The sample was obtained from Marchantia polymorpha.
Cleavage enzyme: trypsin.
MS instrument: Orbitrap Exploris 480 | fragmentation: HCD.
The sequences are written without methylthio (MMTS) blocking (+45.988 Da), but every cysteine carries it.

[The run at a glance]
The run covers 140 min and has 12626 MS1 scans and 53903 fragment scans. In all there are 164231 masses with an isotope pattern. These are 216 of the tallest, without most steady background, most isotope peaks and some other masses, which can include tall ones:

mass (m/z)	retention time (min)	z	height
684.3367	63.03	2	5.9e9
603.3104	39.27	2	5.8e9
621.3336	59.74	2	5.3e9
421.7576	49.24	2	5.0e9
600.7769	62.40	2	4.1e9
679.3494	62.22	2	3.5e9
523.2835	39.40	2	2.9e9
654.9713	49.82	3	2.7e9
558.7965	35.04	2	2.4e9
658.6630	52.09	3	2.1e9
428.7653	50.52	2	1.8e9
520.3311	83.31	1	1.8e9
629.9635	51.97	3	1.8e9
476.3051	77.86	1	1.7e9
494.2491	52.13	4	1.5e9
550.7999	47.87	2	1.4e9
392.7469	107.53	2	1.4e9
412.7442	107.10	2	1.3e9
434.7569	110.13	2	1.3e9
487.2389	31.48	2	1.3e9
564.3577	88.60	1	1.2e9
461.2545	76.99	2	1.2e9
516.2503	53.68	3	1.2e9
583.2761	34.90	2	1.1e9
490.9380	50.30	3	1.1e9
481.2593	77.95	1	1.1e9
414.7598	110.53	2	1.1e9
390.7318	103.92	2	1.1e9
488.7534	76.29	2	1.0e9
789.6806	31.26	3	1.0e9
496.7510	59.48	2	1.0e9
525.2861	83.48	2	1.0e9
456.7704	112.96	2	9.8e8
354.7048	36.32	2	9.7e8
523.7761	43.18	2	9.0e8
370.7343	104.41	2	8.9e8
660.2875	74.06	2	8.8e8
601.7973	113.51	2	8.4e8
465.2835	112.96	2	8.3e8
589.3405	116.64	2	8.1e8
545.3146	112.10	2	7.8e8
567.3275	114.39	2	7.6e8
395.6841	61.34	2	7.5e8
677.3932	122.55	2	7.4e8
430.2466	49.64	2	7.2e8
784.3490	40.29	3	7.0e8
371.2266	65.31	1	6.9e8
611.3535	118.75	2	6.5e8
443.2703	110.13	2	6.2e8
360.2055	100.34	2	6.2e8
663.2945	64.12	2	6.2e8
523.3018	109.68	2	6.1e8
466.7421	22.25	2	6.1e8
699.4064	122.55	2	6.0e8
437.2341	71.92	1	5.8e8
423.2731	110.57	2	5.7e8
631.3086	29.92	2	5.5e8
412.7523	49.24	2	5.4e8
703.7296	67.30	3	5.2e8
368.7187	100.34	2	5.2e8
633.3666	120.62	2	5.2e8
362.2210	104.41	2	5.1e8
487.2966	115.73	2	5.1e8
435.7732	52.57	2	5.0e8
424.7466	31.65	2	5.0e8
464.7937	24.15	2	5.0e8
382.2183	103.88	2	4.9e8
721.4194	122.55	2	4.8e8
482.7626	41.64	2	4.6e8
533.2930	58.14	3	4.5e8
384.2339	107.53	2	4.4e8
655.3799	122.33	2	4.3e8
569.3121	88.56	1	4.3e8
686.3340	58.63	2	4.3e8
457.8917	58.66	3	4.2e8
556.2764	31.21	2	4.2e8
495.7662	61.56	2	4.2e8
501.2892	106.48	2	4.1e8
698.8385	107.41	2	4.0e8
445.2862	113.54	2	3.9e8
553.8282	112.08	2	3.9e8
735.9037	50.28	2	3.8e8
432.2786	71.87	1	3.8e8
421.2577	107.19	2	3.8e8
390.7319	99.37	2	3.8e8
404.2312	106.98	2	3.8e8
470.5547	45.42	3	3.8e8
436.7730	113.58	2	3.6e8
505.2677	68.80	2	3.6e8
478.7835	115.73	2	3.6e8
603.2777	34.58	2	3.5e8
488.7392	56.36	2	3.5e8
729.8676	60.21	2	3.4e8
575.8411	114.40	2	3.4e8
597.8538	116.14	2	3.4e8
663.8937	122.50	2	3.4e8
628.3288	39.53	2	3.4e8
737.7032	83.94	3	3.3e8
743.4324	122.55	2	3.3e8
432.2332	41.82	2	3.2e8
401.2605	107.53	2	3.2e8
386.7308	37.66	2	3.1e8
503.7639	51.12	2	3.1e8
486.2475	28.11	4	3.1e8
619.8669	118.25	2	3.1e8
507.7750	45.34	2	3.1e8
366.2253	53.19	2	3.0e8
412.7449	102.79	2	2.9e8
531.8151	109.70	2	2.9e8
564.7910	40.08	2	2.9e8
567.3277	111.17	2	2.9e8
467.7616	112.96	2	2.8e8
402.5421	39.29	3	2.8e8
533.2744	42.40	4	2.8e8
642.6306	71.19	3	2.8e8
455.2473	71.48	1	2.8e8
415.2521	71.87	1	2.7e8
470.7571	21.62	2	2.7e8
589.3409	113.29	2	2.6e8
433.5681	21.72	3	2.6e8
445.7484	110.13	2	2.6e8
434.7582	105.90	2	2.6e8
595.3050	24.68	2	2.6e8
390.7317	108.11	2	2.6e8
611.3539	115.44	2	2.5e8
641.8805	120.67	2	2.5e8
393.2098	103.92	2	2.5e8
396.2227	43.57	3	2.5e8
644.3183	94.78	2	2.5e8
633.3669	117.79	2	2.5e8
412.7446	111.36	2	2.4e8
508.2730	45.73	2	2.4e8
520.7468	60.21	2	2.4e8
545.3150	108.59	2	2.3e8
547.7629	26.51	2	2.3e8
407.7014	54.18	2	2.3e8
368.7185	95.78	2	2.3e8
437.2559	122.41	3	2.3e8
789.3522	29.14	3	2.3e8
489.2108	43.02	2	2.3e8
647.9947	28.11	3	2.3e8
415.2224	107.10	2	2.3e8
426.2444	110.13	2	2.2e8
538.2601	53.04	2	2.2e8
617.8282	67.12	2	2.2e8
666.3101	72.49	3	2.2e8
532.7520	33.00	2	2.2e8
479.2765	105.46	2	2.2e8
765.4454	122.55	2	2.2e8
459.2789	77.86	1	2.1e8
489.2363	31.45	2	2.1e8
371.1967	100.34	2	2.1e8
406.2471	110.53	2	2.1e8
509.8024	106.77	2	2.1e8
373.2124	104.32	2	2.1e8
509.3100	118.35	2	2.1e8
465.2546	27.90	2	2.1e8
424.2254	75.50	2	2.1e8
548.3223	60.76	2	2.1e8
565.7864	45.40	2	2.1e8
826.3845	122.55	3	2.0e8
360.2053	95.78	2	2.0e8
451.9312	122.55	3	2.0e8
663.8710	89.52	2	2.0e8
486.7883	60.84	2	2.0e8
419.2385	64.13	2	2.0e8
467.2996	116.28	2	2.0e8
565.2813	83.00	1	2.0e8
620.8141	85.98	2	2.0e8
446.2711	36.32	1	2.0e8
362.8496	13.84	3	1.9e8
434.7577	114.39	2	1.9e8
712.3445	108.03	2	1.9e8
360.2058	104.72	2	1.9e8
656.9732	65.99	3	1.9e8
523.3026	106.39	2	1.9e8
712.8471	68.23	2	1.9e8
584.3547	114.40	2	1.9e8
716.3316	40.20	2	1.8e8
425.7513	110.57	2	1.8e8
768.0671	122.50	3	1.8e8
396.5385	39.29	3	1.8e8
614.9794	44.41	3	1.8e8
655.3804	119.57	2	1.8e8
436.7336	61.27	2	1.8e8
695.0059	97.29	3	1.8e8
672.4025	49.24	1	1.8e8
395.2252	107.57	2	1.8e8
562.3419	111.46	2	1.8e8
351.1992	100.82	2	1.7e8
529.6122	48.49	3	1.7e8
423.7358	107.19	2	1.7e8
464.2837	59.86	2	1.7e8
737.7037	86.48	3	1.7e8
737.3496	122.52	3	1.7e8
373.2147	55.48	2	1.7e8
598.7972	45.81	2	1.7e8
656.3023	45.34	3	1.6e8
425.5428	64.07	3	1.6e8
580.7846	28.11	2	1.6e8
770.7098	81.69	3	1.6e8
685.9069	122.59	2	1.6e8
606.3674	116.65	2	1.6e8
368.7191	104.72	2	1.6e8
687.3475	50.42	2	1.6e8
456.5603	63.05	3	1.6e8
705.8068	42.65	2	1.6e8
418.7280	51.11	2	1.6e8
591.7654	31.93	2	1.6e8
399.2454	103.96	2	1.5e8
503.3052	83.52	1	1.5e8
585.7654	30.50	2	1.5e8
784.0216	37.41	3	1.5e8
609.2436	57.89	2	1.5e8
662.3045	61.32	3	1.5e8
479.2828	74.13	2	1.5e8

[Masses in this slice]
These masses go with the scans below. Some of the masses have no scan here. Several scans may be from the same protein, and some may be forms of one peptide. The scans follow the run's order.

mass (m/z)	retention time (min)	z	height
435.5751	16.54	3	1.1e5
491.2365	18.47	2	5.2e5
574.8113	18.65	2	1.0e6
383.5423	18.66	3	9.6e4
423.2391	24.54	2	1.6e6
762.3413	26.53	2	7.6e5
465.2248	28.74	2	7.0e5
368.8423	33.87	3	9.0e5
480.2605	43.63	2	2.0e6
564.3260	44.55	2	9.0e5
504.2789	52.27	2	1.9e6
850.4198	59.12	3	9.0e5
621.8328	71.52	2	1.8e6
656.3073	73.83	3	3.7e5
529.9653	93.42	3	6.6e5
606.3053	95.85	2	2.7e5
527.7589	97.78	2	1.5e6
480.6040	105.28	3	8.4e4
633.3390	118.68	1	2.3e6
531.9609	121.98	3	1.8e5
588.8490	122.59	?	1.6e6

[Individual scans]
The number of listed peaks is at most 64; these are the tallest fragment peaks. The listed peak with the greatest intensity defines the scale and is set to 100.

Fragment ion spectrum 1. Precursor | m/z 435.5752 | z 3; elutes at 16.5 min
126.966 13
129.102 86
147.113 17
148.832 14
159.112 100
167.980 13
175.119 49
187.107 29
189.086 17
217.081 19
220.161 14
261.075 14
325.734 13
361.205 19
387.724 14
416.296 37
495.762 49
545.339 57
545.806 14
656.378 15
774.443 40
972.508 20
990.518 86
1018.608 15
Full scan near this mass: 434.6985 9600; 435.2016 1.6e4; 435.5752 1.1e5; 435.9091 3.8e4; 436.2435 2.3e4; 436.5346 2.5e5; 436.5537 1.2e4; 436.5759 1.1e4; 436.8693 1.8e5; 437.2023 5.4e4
Fragment ions:
ion	m/z
y1 +R	175.12
y3 +LK	416.30
y4 +E	545.34
y6 +TQ	774.44
y6 2+	387.72
y8 +SE	990.52
y8 2+	495.76
y8-H2O	972.51
int(SV-CO)	159.11
int(SV)	187.11
int(SE-CO)	189.09
int(SE)	217.08
Interpretation: KSVSETQELKR (secure, 99%)

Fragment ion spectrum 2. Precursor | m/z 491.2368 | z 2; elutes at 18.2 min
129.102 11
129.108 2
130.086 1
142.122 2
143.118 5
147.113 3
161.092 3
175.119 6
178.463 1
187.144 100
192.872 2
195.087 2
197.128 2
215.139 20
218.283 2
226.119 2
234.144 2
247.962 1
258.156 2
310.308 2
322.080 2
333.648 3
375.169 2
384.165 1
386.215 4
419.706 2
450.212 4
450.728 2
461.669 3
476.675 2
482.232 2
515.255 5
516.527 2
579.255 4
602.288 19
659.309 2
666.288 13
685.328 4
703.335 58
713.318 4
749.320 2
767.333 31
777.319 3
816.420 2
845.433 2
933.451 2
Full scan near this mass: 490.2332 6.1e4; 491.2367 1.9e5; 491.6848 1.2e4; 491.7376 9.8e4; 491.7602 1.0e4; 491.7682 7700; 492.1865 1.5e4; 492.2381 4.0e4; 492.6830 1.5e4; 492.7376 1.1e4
Fragment ions:
ion	m/z
y1 +R	175.12
y3 +QM(+15.99)	450.21
y4 +E	579.26
y5 +S	666.29
y5 2+	333.65
y6 +T	767.33
b2 +TL	215.14
y2-CH4SO	258.16
y3-CH4SO	386.22
y4-CH4SO	515.26
y5-CH4SO	602.29
y6-CH4SO	703.34
y6-H2O	749.32
y6-H2O 2+	375.17
y7-CH4SO	816.42
b2-H2O	197.13
a2	187.14
precursor-H2O 2+	482.23
Interpretation: TLTSEQM(+15.99)R (secure, 98%)

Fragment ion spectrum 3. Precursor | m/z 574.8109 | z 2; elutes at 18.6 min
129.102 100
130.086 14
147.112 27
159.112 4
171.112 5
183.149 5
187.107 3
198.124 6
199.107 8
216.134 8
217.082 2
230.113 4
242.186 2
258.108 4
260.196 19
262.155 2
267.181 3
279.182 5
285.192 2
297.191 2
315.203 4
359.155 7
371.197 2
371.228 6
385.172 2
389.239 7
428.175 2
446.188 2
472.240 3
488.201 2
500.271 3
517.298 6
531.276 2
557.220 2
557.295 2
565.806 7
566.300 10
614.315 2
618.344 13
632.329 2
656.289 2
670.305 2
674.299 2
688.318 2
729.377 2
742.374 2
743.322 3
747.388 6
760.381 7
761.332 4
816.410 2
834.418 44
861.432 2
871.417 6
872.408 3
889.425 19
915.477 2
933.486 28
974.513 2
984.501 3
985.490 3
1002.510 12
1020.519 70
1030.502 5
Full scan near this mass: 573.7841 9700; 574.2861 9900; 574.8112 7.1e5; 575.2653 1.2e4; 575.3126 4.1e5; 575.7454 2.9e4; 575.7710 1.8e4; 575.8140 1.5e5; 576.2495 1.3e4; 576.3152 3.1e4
Relative to scan 1, the neutral mass is about 156.10 Da lighter. Shifted by that mass: scan 1's y3 to 260.20 (y2 here), y4 to 389.24 (y3 here), y6 to 618.34 (y5 here), y8 to 834.42 (y7 here).
Fragment ions:
ion	m/z
y1 +K	147.11
y2 +L	260.20
y3 +E	389.24
y4 +Q	517.30
y5 +T	618.34
y6 +E	747.39
y7 +S	834.42
y8 +V	933.49
y9 +S	1020.52
b2 +KS	216.13
b3 +V	315.20
b5 +SE	531.28
b6 +T	632.33
b7 +Q	760.38
b8 +E	889.43
b9 +L	1002.51
y1-H2O	129.10
y1-NH3	130.09
y2-H2O	242.19
y3-H2O	371.23
y4-NH3	500.27
y6-H2O	729.38
y7-H2O	816.41
y8-H2O	915.48
b2-H2O	198.12
b2-NH3	199.11
b3-H2O	297.19
b6-H2O	614.32
b7-H2O	742.37
b8-H2O	871.42
b9-H2O	984.50
b9-NH3	985.49
a8	861.43
a9	974.51
precursor-H2O 2+	565.81
precursor-NH3 2+	566.30
int(SV-CO)	159.11
int(SV)	187.11
int(SE)	217.08
int(TQ)	230.11
int(QE)	258.11
int(ETQ)	359.16
int(SETQ)	446.19
int(TQEL)	472.24
int(ETQE)	488.20
Interpretation: KSVSETQELK (secure, 99%)

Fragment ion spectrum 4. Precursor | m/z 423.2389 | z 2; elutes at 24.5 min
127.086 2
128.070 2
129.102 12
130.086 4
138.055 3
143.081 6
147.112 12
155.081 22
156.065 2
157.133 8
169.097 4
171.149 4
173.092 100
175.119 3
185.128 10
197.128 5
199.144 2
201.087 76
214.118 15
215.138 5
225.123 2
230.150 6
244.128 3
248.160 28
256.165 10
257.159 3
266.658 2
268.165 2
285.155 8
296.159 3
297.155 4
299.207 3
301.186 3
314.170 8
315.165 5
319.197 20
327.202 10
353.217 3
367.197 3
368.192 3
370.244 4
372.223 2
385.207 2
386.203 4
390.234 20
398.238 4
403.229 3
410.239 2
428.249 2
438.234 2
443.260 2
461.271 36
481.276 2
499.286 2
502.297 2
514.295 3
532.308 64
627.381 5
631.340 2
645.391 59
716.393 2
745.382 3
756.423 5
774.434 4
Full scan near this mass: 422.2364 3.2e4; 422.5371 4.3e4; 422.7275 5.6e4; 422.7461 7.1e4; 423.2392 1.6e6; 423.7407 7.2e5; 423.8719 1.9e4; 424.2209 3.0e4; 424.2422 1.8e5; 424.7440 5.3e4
Fragment ions:
ion	m/z
y1 +K	147.11
y2 +T	248.16
y3 +A	319.20
y4 +A	390.23
y5 +A	461.27
y6 +A	532.31
y6 2+	266.66
y7 +L	645.39
y8 +E	774.43
b2 +AE	201.09
b3 +L	314.17
b4 +A	385.21
y1-H2O	129.10
y1-NH3	130.09
y2-H2O	230.15
y3-H2O	301.19
y4-H2O	372.22
y5-H2O	443.26
y6-H2O	514.30
y7-H2O	627.38
y8-H2O	756.42
b3-H2O	296.16
b4-H2O	367.20
b5-H2O	438.23
a2	173.09
int(AA)	143.08
int(LA-CO)	157.13
int(LA)	185.13
int(AAA)	214.12
int(AAT)	244.13
int(LAA)	256.17
int(AAAA)	285.16
int(AAAT)	315.17
int(LAAA)	327.20
Interpretation: AELAAAATK (secure, 99%)

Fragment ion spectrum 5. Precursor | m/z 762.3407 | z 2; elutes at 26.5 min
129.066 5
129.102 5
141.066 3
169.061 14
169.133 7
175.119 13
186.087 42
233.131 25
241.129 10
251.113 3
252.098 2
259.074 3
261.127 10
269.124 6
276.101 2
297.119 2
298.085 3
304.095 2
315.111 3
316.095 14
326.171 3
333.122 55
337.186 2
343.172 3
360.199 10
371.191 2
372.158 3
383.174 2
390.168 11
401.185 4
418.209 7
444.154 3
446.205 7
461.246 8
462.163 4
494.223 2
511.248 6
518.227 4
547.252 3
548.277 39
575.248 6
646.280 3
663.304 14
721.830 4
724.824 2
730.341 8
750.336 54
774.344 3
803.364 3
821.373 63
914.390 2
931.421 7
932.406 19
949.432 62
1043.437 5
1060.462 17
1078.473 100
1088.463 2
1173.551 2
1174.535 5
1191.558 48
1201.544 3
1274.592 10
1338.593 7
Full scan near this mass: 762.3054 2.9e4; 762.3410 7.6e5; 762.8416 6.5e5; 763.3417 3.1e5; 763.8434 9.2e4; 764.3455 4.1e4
Fragment ions:
ion	m/z
y1 +R	175.12
y3 +GQ	360.20
y4 +T	461.25
y5 +S	548.28
y6 +D	663.30
y7 +S	750.34
y8 +A	821.37
y9 +Q	949.43
y10 +E	1078.47
y11 +I	1191.56
y12 +M(+15.99)	1338.59
b2 +GQ	186.09
b3 +M(+15.99)	333.12
b4 +I	446.21
b5 +E	575.25
b7 +QA	774.34
y3-NH3	343.17
y6-NH3	646.28
y8-H2O	803.36
y9-H2O	931.42
y9-NH3	932.41
y10-H2O	1060.46
y11-H2O	1173.55
y11-NH3	1174.54
y12-CH4SO	1274.59
y13-H2O 2+	724.82
b2-NH3	169.06
b3-CH4SO	269.12
b3-H2O	315.11
b3-NH3	316.10
b5-CH4SO	511.25
a4	418.21
a5	547.25
precursor-CH4SO 2+	730.34
int(M(+15.99)I-CO)	233.13
int(M(+15.99)I)	261.13
int(QM(+15.99))	276.10
int(IEQ)	371.19
int(M(+15.99)IE-H2O)	372.16
int(M(+15.99)IE)	390.17
int(QM(+15.99)IE)	518.23
Interpretation: GQM(+15.99)IEQASDSTGQR (secure, 99%)

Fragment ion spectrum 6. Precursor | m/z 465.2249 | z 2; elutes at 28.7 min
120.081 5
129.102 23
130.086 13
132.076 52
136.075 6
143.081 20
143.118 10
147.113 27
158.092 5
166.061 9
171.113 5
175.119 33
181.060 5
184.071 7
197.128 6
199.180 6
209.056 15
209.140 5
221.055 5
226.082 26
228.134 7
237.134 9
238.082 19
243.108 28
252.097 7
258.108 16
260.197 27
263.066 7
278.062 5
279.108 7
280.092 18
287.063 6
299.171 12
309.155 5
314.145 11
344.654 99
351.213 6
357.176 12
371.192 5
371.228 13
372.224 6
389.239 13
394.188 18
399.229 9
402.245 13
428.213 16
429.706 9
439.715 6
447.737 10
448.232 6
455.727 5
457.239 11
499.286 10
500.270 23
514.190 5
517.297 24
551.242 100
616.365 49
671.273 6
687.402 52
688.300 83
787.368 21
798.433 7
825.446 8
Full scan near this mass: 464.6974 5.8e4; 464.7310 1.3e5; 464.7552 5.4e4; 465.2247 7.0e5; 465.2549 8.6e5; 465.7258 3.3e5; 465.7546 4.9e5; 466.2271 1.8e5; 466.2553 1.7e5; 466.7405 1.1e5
Fragment ions:
ion	m/z
y1 +R	175.12
y3 +QV	402.25
y4 +C	551.24
y5 +H	688.30
y5 2+	344.65
y6 +V	787.37
y6 2+	394.19
y7 2+ +A	429.71
b2 +AA	143.08
y1-NH3	158.09
y5-NH3	671.27
int(VHCQ)	514.19
Interpretation: AAVHCQVR (secure, 99%)

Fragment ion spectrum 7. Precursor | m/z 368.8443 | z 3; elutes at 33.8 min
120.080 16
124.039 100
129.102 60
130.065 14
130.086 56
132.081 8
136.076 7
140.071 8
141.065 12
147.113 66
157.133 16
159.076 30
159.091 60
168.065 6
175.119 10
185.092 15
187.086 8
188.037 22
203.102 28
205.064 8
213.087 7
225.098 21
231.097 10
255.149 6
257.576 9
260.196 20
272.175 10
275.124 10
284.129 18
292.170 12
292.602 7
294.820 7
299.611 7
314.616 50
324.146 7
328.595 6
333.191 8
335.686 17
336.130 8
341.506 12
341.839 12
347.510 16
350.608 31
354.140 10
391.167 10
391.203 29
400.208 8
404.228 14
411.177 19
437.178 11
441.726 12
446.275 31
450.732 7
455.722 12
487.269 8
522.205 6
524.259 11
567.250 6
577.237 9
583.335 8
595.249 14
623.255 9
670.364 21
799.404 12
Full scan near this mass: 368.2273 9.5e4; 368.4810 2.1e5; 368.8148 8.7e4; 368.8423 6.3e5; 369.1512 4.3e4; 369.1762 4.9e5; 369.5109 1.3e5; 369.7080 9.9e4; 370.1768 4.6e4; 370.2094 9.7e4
Fragment ions:
ion	m/z
y1 +K	147.11
y2 +L	260.20
y3 +W	446.28
y4 +H	583.34
y4 2+	292.17
y5 +S	670.36
y5 2+	335.69
y6 +E	799.40
y6 2+	400.21
y7 2+ +T	450.73
b2 +GM(+15.99)	205.06
y1-H2O	129.10
y1-NH3	130.09
y6-H2O 2+	391.20
y7-H2O 2+	441.73
b2-CH4SO	141.07
b6-CH4SO	595.25
precursor-CH4SO 3+	347.51
int(ESH-H2O)	336.13
int(ESH)	354.14
int(SHW)	411.18
int(SHWL)	524.26
imm W	159.09
Interpretation: GM(+15.99)TESHWLK (probable, 90%)

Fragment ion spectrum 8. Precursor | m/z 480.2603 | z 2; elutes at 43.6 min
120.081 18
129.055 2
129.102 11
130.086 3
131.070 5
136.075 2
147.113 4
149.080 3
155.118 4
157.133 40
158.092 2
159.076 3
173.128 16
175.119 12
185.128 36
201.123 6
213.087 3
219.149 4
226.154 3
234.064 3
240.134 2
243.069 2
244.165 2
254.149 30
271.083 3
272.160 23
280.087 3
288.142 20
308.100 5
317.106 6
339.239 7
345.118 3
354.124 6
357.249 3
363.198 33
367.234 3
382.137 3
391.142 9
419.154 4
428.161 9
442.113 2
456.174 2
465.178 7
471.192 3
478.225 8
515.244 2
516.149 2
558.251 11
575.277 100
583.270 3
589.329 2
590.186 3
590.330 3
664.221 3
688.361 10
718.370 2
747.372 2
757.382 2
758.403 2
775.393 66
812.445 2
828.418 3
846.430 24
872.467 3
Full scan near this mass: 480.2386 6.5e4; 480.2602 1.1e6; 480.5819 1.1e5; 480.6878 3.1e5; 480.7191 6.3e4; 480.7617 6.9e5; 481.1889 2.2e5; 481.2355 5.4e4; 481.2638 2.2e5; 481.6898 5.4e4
Fragment ions:
ion	m/z
y1 +R	175.12
y3 +ST	363.20
y4 +D	478.23
y5 +P	575.28
y5 2+	288.14
y6 +L	688.36
y7 +S	775.39
y8 +A	846.43
b2 +LA	185.13
b3 +S	272.16
y1-NH3	158.09
y5-NH3	558.25
y7-H2O	757.38
y8-H2O	828.42
b3-H2O	254.15
b4-H2O	367.23
a2	157.13
a3	244.17
int(AS)	159.08
int(SL-CO)	173.13
int(SL)	201.12
int(PD)	213.09
Interpretation: LASLPDSTR (secure, 99%)

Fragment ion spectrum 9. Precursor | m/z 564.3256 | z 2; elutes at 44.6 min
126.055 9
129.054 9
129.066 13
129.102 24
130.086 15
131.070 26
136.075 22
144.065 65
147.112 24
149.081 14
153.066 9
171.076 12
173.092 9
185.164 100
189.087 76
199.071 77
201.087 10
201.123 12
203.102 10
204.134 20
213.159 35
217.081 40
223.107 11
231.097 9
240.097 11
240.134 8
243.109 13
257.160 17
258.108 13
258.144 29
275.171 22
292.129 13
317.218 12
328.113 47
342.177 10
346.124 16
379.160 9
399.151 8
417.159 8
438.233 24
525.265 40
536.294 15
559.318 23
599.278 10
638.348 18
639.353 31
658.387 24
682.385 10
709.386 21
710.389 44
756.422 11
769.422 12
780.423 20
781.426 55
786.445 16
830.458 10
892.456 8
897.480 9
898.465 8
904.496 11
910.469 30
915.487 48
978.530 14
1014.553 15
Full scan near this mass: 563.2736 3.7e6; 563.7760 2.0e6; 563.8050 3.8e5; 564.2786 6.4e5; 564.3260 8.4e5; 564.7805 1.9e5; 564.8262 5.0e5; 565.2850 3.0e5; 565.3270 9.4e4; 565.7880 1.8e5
Fragment ions:
ion	m/z
y1 +K	147.11
y2 +G	204.13
y3 +I	317.22
y5 +NQ	559.32
y6 +V	658.39
y7 +Q	786.45
y8 +E	915.49
y9 +V	1014.55
b2 +IV	213.16
y1-H2O	129.10
y1-NH3	130.09
y7-NH3	769.42
y8-H2O	897.48
y8-NH3	898.47
a2	185.16
int(QVN)	342.18
Interpretation: IVEQVNQIGK (secure, 99%)
Probable co-eluting peptide: DTEAALSYQK, 2+, precursor 563.27. Ions: b2 217.08, y2 275.17, b3 346.12, b4 417.16, y3 438.23, y4 525.27, y5 638.35, y6 709.39, y7 780.42

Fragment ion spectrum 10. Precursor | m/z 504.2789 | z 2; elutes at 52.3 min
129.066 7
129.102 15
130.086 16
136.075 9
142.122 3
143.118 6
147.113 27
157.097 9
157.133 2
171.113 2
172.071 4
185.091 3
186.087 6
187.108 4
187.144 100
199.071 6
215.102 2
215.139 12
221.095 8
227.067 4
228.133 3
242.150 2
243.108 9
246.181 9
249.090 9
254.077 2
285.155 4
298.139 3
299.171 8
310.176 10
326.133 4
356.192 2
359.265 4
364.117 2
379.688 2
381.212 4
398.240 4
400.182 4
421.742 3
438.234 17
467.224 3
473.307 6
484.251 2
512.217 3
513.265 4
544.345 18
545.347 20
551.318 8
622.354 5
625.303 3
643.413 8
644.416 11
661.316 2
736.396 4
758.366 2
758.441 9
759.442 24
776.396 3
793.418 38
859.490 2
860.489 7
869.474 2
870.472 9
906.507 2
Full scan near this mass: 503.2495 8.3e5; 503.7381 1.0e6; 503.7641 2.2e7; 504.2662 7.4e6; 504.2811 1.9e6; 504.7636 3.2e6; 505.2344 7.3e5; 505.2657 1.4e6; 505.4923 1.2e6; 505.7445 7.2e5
Fragment ions:
ion	m/z
y1 +K	147.11
y2 +Y	310.18
y3 +A	381.21
y4 +G	438.23
y5 +I	551.32
y6 +A	622.35
y7 +N	736.40
y8 +G	793.42
y9 +L	906.51
b2 +TL	215.14
y1-H2O	129.10
y1-NH3	130.09
y8-NH3	776.40
a2	187.14
int(GA)	129.07
int(LG-CO)	143.12
int(LG)	171.11
int(GN)	172.07
int(NA)	186.09
int(AIG)	242.15
int(GNA)	243.11
int(LGN)	285.16
int(NAI)	299.17
int(LGNA)	356.19
imm Y	136.08
Interpretation: TLGNAIGAYK (secure, 99%)

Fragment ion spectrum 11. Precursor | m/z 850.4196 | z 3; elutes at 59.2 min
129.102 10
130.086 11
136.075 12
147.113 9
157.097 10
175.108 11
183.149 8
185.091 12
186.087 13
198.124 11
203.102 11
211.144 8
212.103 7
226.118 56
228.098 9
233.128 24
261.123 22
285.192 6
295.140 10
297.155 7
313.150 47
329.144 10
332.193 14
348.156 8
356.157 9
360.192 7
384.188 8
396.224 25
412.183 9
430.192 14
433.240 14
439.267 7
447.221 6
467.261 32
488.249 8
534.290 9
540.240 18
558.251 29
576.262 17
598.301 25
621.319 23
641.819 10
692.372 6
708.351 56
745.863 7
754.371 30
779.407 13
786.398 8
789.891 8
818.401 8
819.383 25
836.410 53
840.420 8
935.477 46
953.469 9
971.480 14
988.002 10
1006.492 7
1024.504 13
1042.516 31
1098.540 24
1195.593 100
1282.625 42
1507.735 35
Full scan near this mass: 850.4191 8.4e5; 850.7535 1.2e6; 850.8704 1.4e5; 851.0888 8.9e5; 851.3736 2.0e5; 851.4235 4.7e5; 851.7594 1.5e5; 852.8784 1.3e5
Fragment ions:
ion	m/z
y1 +K	147.11
y3 +GQ	332.19
y4 +T	433.24
y5 +T	534.29
y6 +S	621.32
y7 +S	708.35
y8 +Q	836.41
y9 +V	935.48
y10 +Y	1098.54
y11 +P	1195.59
y11 2+	598.30
y12 +S	1282.63
y12 2+	641.82
y14 +PQ	1507.74
y14 2+	754.37
y15 2+ +A	789.89
b2 +TT	203.10
b6	576.26
b8 +PL	786.40
b10 +GQ	971.48
b11 +A	1042.52
y1-H2O	129.10
y1-NH3	130.09
y8-H2O	818.40
y8-NH3	819.38
y14-NH3 2+	745.86
b2-H2O	185.09
b4-H2O	329.14
b5-H2O	430.19
b6-H2O	558.25
b10-H2O	953.47
b11-H2O	1024.50
a2	175.11
int(PL-CO)	183.15
int(GQ)	186.09
int(QP-CO)	198.12
int(PL)	211.14
int(QP)	226.12
int(PY-CO)	233.13
int(PY)	261.12
int(PQS-H2O)	295.14
int(QAP)	297.16
int(PQS)	313.15
int(SPY)	348.16
int(PYV)	360.19
int(GTQP)	384.19
int(QPLG)	396.22
int(SPYV)	447.22
int(PLGQA)	467.26
int(PYVQ)	488.25
imm Y	136.08
Interpretation: TTSGTQPLGQAPQSPYVQSSTTGQK (secure, 99%)

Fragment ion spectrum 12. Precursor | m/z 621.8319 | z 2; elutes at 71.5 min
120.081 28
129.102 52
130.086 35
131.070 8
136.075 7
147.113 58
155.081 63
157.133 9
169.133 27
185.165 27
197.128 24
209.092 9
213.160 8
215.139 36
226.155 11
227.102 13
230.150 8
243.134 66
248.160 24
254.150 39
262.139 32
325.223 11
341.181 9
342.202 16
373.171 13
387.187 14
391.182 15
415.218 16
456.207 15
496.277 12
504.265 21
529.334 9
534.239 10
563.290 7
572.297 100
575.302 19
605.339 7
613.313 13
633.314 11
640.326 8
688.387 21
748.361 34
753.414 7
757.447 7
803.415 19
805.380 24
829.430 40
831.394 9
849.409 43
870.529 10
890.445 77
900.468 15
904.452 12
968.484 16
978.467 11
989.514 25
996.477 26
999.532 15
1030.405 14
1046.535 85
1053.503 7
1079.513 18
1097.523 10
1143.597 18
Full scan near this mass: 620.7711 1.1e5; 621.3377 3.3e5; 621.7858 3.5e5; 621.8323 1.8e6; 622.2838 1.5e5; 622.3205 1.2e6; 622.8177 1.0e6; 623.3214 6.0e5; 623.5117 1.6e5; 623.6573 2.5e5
Fragment ions:
ion	m/z
y1 +K	147.11
y2 +D	262.14
y3 +E	391.18
y4 +L	504.27
y5 +A	575.30
y6 +L	688.39
y7 +D	803.42
y8 +S	890.45
y9 +V	989.51
y10 +G	1046.54
y11 +P	1143.60
y11 2+	572.30
b2 +VP	197.13
b3 +G	254.15
y1-H2O	129.10
y1-NH3	130.09
y3-H2O	373.17
y11-H2O 2+	563.29
a2	169.13
a3	226.16
precursor-NH3 2+	613.31
int(PG)	155.08
int(LE-CO)	215.14
int(LE)	243.13
int(PGVS)	341.18
int(SDLA)	387.19
int(VSDL)	415.22
int(PGVSD)	456.21
Interpretation: VPGVSDLALEDK (secure, 99%)

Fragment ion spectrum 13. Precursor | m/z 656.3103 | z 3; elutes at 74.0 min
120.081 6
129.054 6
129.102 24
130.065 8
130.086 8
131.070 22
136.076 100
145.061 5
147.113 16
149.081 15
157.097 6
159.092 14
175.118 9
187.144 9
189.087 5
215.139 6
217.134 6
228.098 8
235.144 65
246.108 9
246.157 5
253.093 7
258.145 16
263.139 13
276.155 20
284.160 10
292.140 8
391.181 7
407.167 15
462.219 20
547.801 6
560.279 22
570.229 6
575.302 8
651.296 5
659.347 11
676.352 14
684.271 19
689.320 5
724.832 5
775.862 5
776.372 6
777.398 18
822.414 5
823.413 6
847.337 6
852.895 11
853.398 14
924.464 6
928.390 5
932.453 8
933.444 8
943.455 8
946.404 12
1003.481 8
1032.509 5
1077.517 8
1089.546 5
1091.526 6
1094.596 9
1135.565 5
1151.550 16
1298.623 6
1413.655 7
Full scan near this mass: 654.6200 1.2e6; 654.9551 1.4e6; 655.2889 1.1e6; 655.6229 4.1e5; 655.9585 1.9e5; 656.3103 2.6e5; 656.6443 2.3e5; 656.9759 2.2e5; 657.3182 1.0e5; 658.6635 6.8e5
Fragment ions:
ion	m/z
y1 +K	147.11
y2 +E	276.16
y3 +D	391.18
y4 +A	462.22
y5 +I	575.30
y6 +T	676.35
y7 +T	777.40
y8 +F	924.46
y11 +GGP	1135.57
y12 +Y	1298.62
y13 +D	1413.66
y14 2+ +H	775.86
y16 2+ +PG	852.90
b2 +VY	263.14
b9	946.40
y1-H2O	129.10
y1-NH3	130.09
y2-H2O	258.15
b9-H2O	928.39
a2	235.14
int(TI-CO)	187.14
int(TI)	215.14
int(HD)	253.09
int(PGH)	292.14
int(PGHD)	407.17
int(PGHDY)	570.23
imm F	120.08
imm Y	136.08
y16 2+ iso1	853.40
Interpretation: VYPGHDYGGPFTTIADEK (secure, 99%)

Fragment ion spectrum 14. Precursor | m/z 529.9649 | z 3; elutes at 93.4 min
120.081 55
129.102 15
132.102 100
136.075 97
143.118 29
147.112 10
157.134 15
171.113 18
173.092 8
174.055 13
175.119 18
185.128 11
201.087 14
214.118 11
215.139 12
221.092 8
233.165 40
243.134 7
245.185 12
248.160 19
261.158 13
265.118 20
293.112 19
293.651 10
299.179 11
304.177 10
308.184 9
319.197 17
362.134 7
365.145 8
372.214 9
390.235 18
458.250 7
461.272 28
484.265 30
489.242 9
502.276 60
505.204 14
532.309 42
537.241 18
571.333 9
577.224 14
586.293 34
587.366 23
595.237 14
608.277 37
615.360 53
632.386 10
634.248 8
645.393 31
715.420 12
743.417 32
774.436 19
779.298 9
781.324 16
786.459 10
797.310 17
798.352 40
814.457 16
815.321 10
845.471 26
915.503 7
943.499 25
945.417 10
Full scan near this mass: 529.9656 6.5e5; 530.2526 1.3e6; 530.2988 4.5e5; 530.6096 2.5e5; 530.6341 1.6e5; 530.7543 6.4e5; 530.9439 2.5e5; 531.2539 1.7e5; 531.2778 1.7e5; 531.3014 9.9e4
Relative to scan 4, this peptide measures about 742.41 Da heavier. Shared peaks include scan 4's y1, y2, y3, y4, y5, y6, y7 and y8. Shifted by that mass: that scan's b2 to 943.50 (b8 here).
Fragment ions:
ion	m/z
y1 +K	147.11
y2 +T	248.16
y3 +A	319.20
y4 +A	390.24
y5 +A	461.27
y6 +A	532.31
y7 +L	645.39
y8 +E	774.44
y9 +A	845.47
b2 +RF	304.18
b4 +PT	502.28
b5 +L	615.36
b5 2+	308.18
b6 +Q	743.42
b6 2+	372.21
b7 +A	814.46
b8 +E	943.50
y1-H2O	129.10
b4-H2O	484.27
b5-H2O 2+	299.18
a5	587.37
a6	715.42
a7	786.46
a8	915.50
int(AAA)	214.12
imm F	120.08
Interpretation: RFPTLQAELAAAATK (secure, 99%)

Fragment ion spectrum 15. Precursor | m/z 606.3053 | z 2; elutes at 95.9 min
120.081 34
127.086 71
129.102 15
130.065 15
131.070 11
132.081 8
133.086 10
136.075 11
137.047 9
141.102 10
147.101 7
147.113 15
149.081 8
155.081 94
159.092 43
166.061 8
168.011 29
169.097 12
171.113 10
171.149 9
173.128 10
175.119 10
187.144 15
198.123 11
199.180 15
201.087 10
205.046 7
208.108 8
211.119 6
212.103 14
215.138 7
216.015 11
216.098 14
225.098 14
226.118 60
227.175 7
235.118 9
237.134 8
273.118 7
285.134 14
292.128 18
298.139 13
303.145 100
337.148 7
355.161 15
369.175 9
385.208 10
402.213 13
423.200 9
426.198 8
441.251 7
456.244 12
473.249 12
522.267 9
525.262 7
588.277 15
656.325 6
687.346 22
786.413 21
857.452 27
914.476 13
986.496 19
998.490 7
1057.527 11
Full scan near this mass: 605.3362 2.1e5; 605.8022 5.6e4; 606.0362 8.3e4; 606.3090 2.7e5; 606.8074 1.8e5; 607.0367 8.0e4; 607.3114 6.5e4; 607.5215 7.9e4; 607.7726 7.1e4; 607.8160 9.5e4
Fragment ions:
ion	m/z
y2 +HF	303.15
y3 +V	402.21
y4 +A	473.25
y5 +D	588.28
y6 +V	687.35
y7 +V	786.41
y8 +A	857.45
y9 +E	986.50
y10 +A	1057.53
b2 +GP	155.08
b3 +A	226.12
b4 +E	355.16
b5 +A	426.20
b6 +V	525.26
y2-H2O	285.13
b3-H2O	208.11
b4-H2O	337.15
a2	127.09
a3	198.12
int(PA-CO)	141.10
int(PA)	169.10
int(AV)	171.11
int(AE)	201.09
int(VH)	237.13
int(PAE)	298.14
int(PAEA)	369.18
int(AVVD)	385.21
int(DAVH)	423.20
imm F	120.08
Interpretation: GPAEAVVDAVHF (secure, 99%)

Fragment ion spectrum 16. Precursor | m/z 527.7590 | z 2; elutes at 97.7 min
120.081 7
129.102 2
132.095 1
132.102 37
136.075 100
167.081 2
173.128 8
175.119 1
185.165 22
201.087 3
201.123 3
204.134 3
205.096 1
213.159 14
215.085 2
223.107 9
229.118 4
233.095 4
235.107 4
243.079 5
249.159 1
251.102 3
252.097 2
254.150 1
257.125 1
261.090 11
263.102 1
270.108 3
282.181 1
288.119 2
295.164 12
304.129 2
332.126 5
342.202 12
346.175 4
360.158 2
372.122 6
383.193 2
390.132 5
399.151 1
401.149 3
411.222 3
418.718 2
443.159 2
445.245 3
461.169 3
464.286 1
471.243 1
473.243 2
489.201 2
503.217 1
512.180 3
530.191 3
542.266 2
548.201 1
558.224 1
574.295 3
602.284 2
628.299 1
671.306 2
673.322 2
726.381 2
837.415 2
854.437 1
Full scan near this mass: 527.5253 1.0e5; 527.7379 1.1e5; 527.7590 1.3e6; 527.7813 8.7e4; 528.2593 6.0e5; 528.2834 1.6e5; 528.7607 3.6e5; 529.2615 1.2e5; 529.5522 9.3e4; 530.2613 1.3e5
Fragment ions:
ion	m/z
y1 +L	132.10
y2 +Y	295.16
b2 +LV	213.16
b3 +E	342.20
b4 +M	473.24
b5 +E	602.28
b6 +A	673.32
a2	185.17
a4	445.25
int(EA)	201.09
int(VE-CO)	201.12
int(SY-CO)	223.11
int(VE)	229.12
int(EM-CO)	233.10
int(EM-H2O)	243.08
int(SY)	251.10
int(EM)	261.09
int(EAS-H2O)	270.11
int(EAS)	288.12
int(MEA)	332.13
int(VEM)	360.16
int(EME-H2O)	372.12
int(EME)	390.13
int(EMEA)	461.17
int(VEME)	489.20
imm Y	136.08
Interpretation: LVEMEASYL (secure, 99%)

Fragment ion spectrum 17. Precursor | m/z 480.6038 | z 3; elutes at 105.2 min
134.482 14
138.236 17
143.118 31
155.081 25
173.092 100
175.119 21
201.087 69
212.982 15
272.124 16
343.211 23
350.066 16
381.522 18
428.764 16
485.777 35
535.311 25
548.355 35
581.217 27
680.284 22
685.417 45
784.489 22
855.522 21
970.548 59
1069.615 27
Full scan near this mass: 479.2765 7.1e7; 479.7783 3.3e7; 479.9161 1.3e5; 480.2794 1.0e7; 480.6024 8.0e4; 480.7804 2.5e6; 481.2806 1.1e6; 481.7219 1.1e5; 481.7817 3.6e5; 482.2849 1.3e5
Fragment ions:
ion	m/z
y1 +R	175.12
y4 +FIL	548.36
y5 +H	685.42
y5 2+	343.21
y6 +V	784.49
y7 +A	855.52
y8 +D	970.55
y8 2+	485.78
y9 +V	1069.62
y9 2+	535.31
b2 +AE	201.09
b3 +A	272.12
a2	173.09
Interpretation: AEAVVDAVHFILR (secure, 99%)

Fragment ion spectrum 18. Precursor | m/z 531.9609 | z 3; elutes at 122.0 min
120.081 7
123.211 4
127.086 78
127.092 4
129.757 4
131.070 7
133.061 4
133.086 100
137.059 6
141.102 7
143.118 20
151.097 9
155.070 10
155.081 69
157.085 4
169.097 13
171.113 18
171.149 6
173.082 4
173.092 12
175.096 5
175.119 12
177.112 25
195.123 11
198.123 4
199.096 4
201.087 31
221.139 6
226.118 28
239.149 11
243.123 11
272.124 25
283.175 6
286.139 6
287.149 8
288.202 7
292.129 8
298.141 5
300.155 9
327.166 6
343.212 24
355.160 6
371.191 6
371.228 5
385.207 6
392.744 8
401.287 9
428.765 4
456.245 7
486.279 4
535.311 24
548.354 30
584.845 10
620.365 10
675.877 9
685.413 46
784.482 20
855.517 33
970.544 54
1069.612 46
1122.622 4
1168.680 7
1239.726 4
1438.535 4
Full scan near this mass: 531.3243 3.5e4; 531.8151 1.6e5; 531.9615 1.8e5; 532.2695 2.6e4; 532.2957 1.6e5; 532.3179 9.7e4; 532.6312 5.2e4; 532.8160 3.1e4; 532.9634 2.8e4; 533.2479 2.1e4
Relative to scan 17, the neutral mass is about 154.07 Da heavier. Recurring here: scan 17's y4, y5, y5 2+, y6, y7, y8, y9 and y9 2+. Shifted by that mass: that scan's b2 to 355.16 (b4 here).
Fragment ions:
ion	m/z
y1 +R	175.12
y2 +L	288.20
y3 +I	401.29
y4 +F	548.35
y5 +H	685.41
y5 2+	343.21
y6 +V	784.48
y6 2+	392.74
y7 +A	855.52
y8 +D	970.54
y9 +V	1069.61
y9 2+	535.31
y10 +V	1168.68
y10 2+	584.85
y11 +A	1239.73
y11 2+	620.37
b2 +GP	155.08
b3 +A	226.12
b4 +E	355.16
y12-H2O 2+	675.88
a2	127.09
a3	198.12
a4	327.17
int(PA-CO)	141.10
int(AV-CO)	143.12
int(PA)	169.10
int(AV)	171.11
int(AE-CO)	173.09
int(AE)	201.09
int(AEA)	272.12
int(VDA)	286.14
int(PAE)	298.14
int(EAV)	300.16
int(AEAV)	371.19
int(AVVD)	385.21
imm F	120.08
Interpretation: GPAEAVVDAVHFILR (secure, 99%)

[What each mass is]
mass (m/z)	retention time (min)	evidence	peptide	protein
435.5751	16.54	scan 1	KSVSETQELKR	Uncharacterized protein (A0AAF6ANV0)
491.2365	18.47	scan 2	TLTSEQM(+15.99)R	Uncharacterized protein (A0AAF6ANV0)
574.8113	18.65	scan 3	KSVSETQELK	Uncharacterized protein (A0AAF6ANV0)
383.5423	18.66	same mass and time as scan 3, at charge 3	KSVSETQELK	Uncharacterized protein (A0AAF6ANV0)
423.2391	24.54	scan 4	AELAAAATK	Uncharacterized protein (A0AAF6ANV0)
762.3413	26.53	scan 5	GQM(+15.99)IEQASDSTGQR	Uncharacterized protein (A0AAF6ANV0)
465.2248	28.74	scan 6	AAVHCQVR	Uncharacterized protein (A0AAF6ANV0)
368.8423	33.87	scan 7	GM(+15.99)TESHWLK	Metallo-beta-lactamase domain-containing protein (A0A176VJW4)
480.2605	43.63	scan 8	LASLPDSTR	Metallo-beta-lactamase domain-containing protein (A0A176VJW4)
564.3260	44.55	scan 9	IVEQVNQIGK	GRAM domain-containing protein (A0A176WSL9)
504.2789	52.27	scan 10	TLGNAIGAYK	Uncharacterized protein (A0AAF6ANV0)
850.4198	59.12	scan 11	TTSGTQPLGQAPQSPYVQSSTTGQK	GRAM domain-containing protein (A0A176WSL9)
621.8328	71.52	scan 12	VPGVSDLALEDK	Metallo-beta-lactamase domain-containing protein (A0A176VJW4)
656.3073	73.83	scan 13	VYPGHDYGGPFTTIADEK	Metallo-beta-lactamase domain-containing protein (A0A176VJW4)
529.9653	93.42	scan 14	RFPTLQAELAAAATK	Uncharacterized protein (A0AAF6ANV0)
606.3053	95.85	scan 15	GPAEAVVDAVHF	Uncharacterized protein (A0AAF6ANV0)
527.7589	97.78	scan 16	LVEMEASYL	Uncharacterized protein (A0AAF6ANV0)
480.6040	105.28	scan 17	AEAVVDAVHFILR	Uncharacterized protein (A0AAF6ANV0)
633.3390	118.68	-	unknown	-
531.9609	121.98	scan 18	GPAEAVVDAVHFILR	Uncharacterized protein (A0AAF6ANV0)
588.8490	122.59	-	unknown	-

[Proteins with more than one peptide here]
- Scans 1, 2, 3, 4, 5, 6, 10, 14, 15, 16, 17 and 18: 12 peptides of Uncharacterized protein (Mp_1g11000, A0AAF6ANV0). These scans cover residues 419-433, 438-462, 478-486, 542-549, 666-679 and 683-700 of its 711 residues.
- Scans 7, 8, 12 and 13: 4 peptides of Metallo-beta-lactamase domain-containing protein (AXG93_3960s1260, A0A176VJW4). These scans cover residues 221-232, 329-355 and 362-370 of its 375 residues.
- Scans 9 and 11: 2 peptides of GRAM domain-containing protein (AXG93_392s1190, A0A176WSL9). These scans cover residues 96-120 and 126-135 of its 331 residues.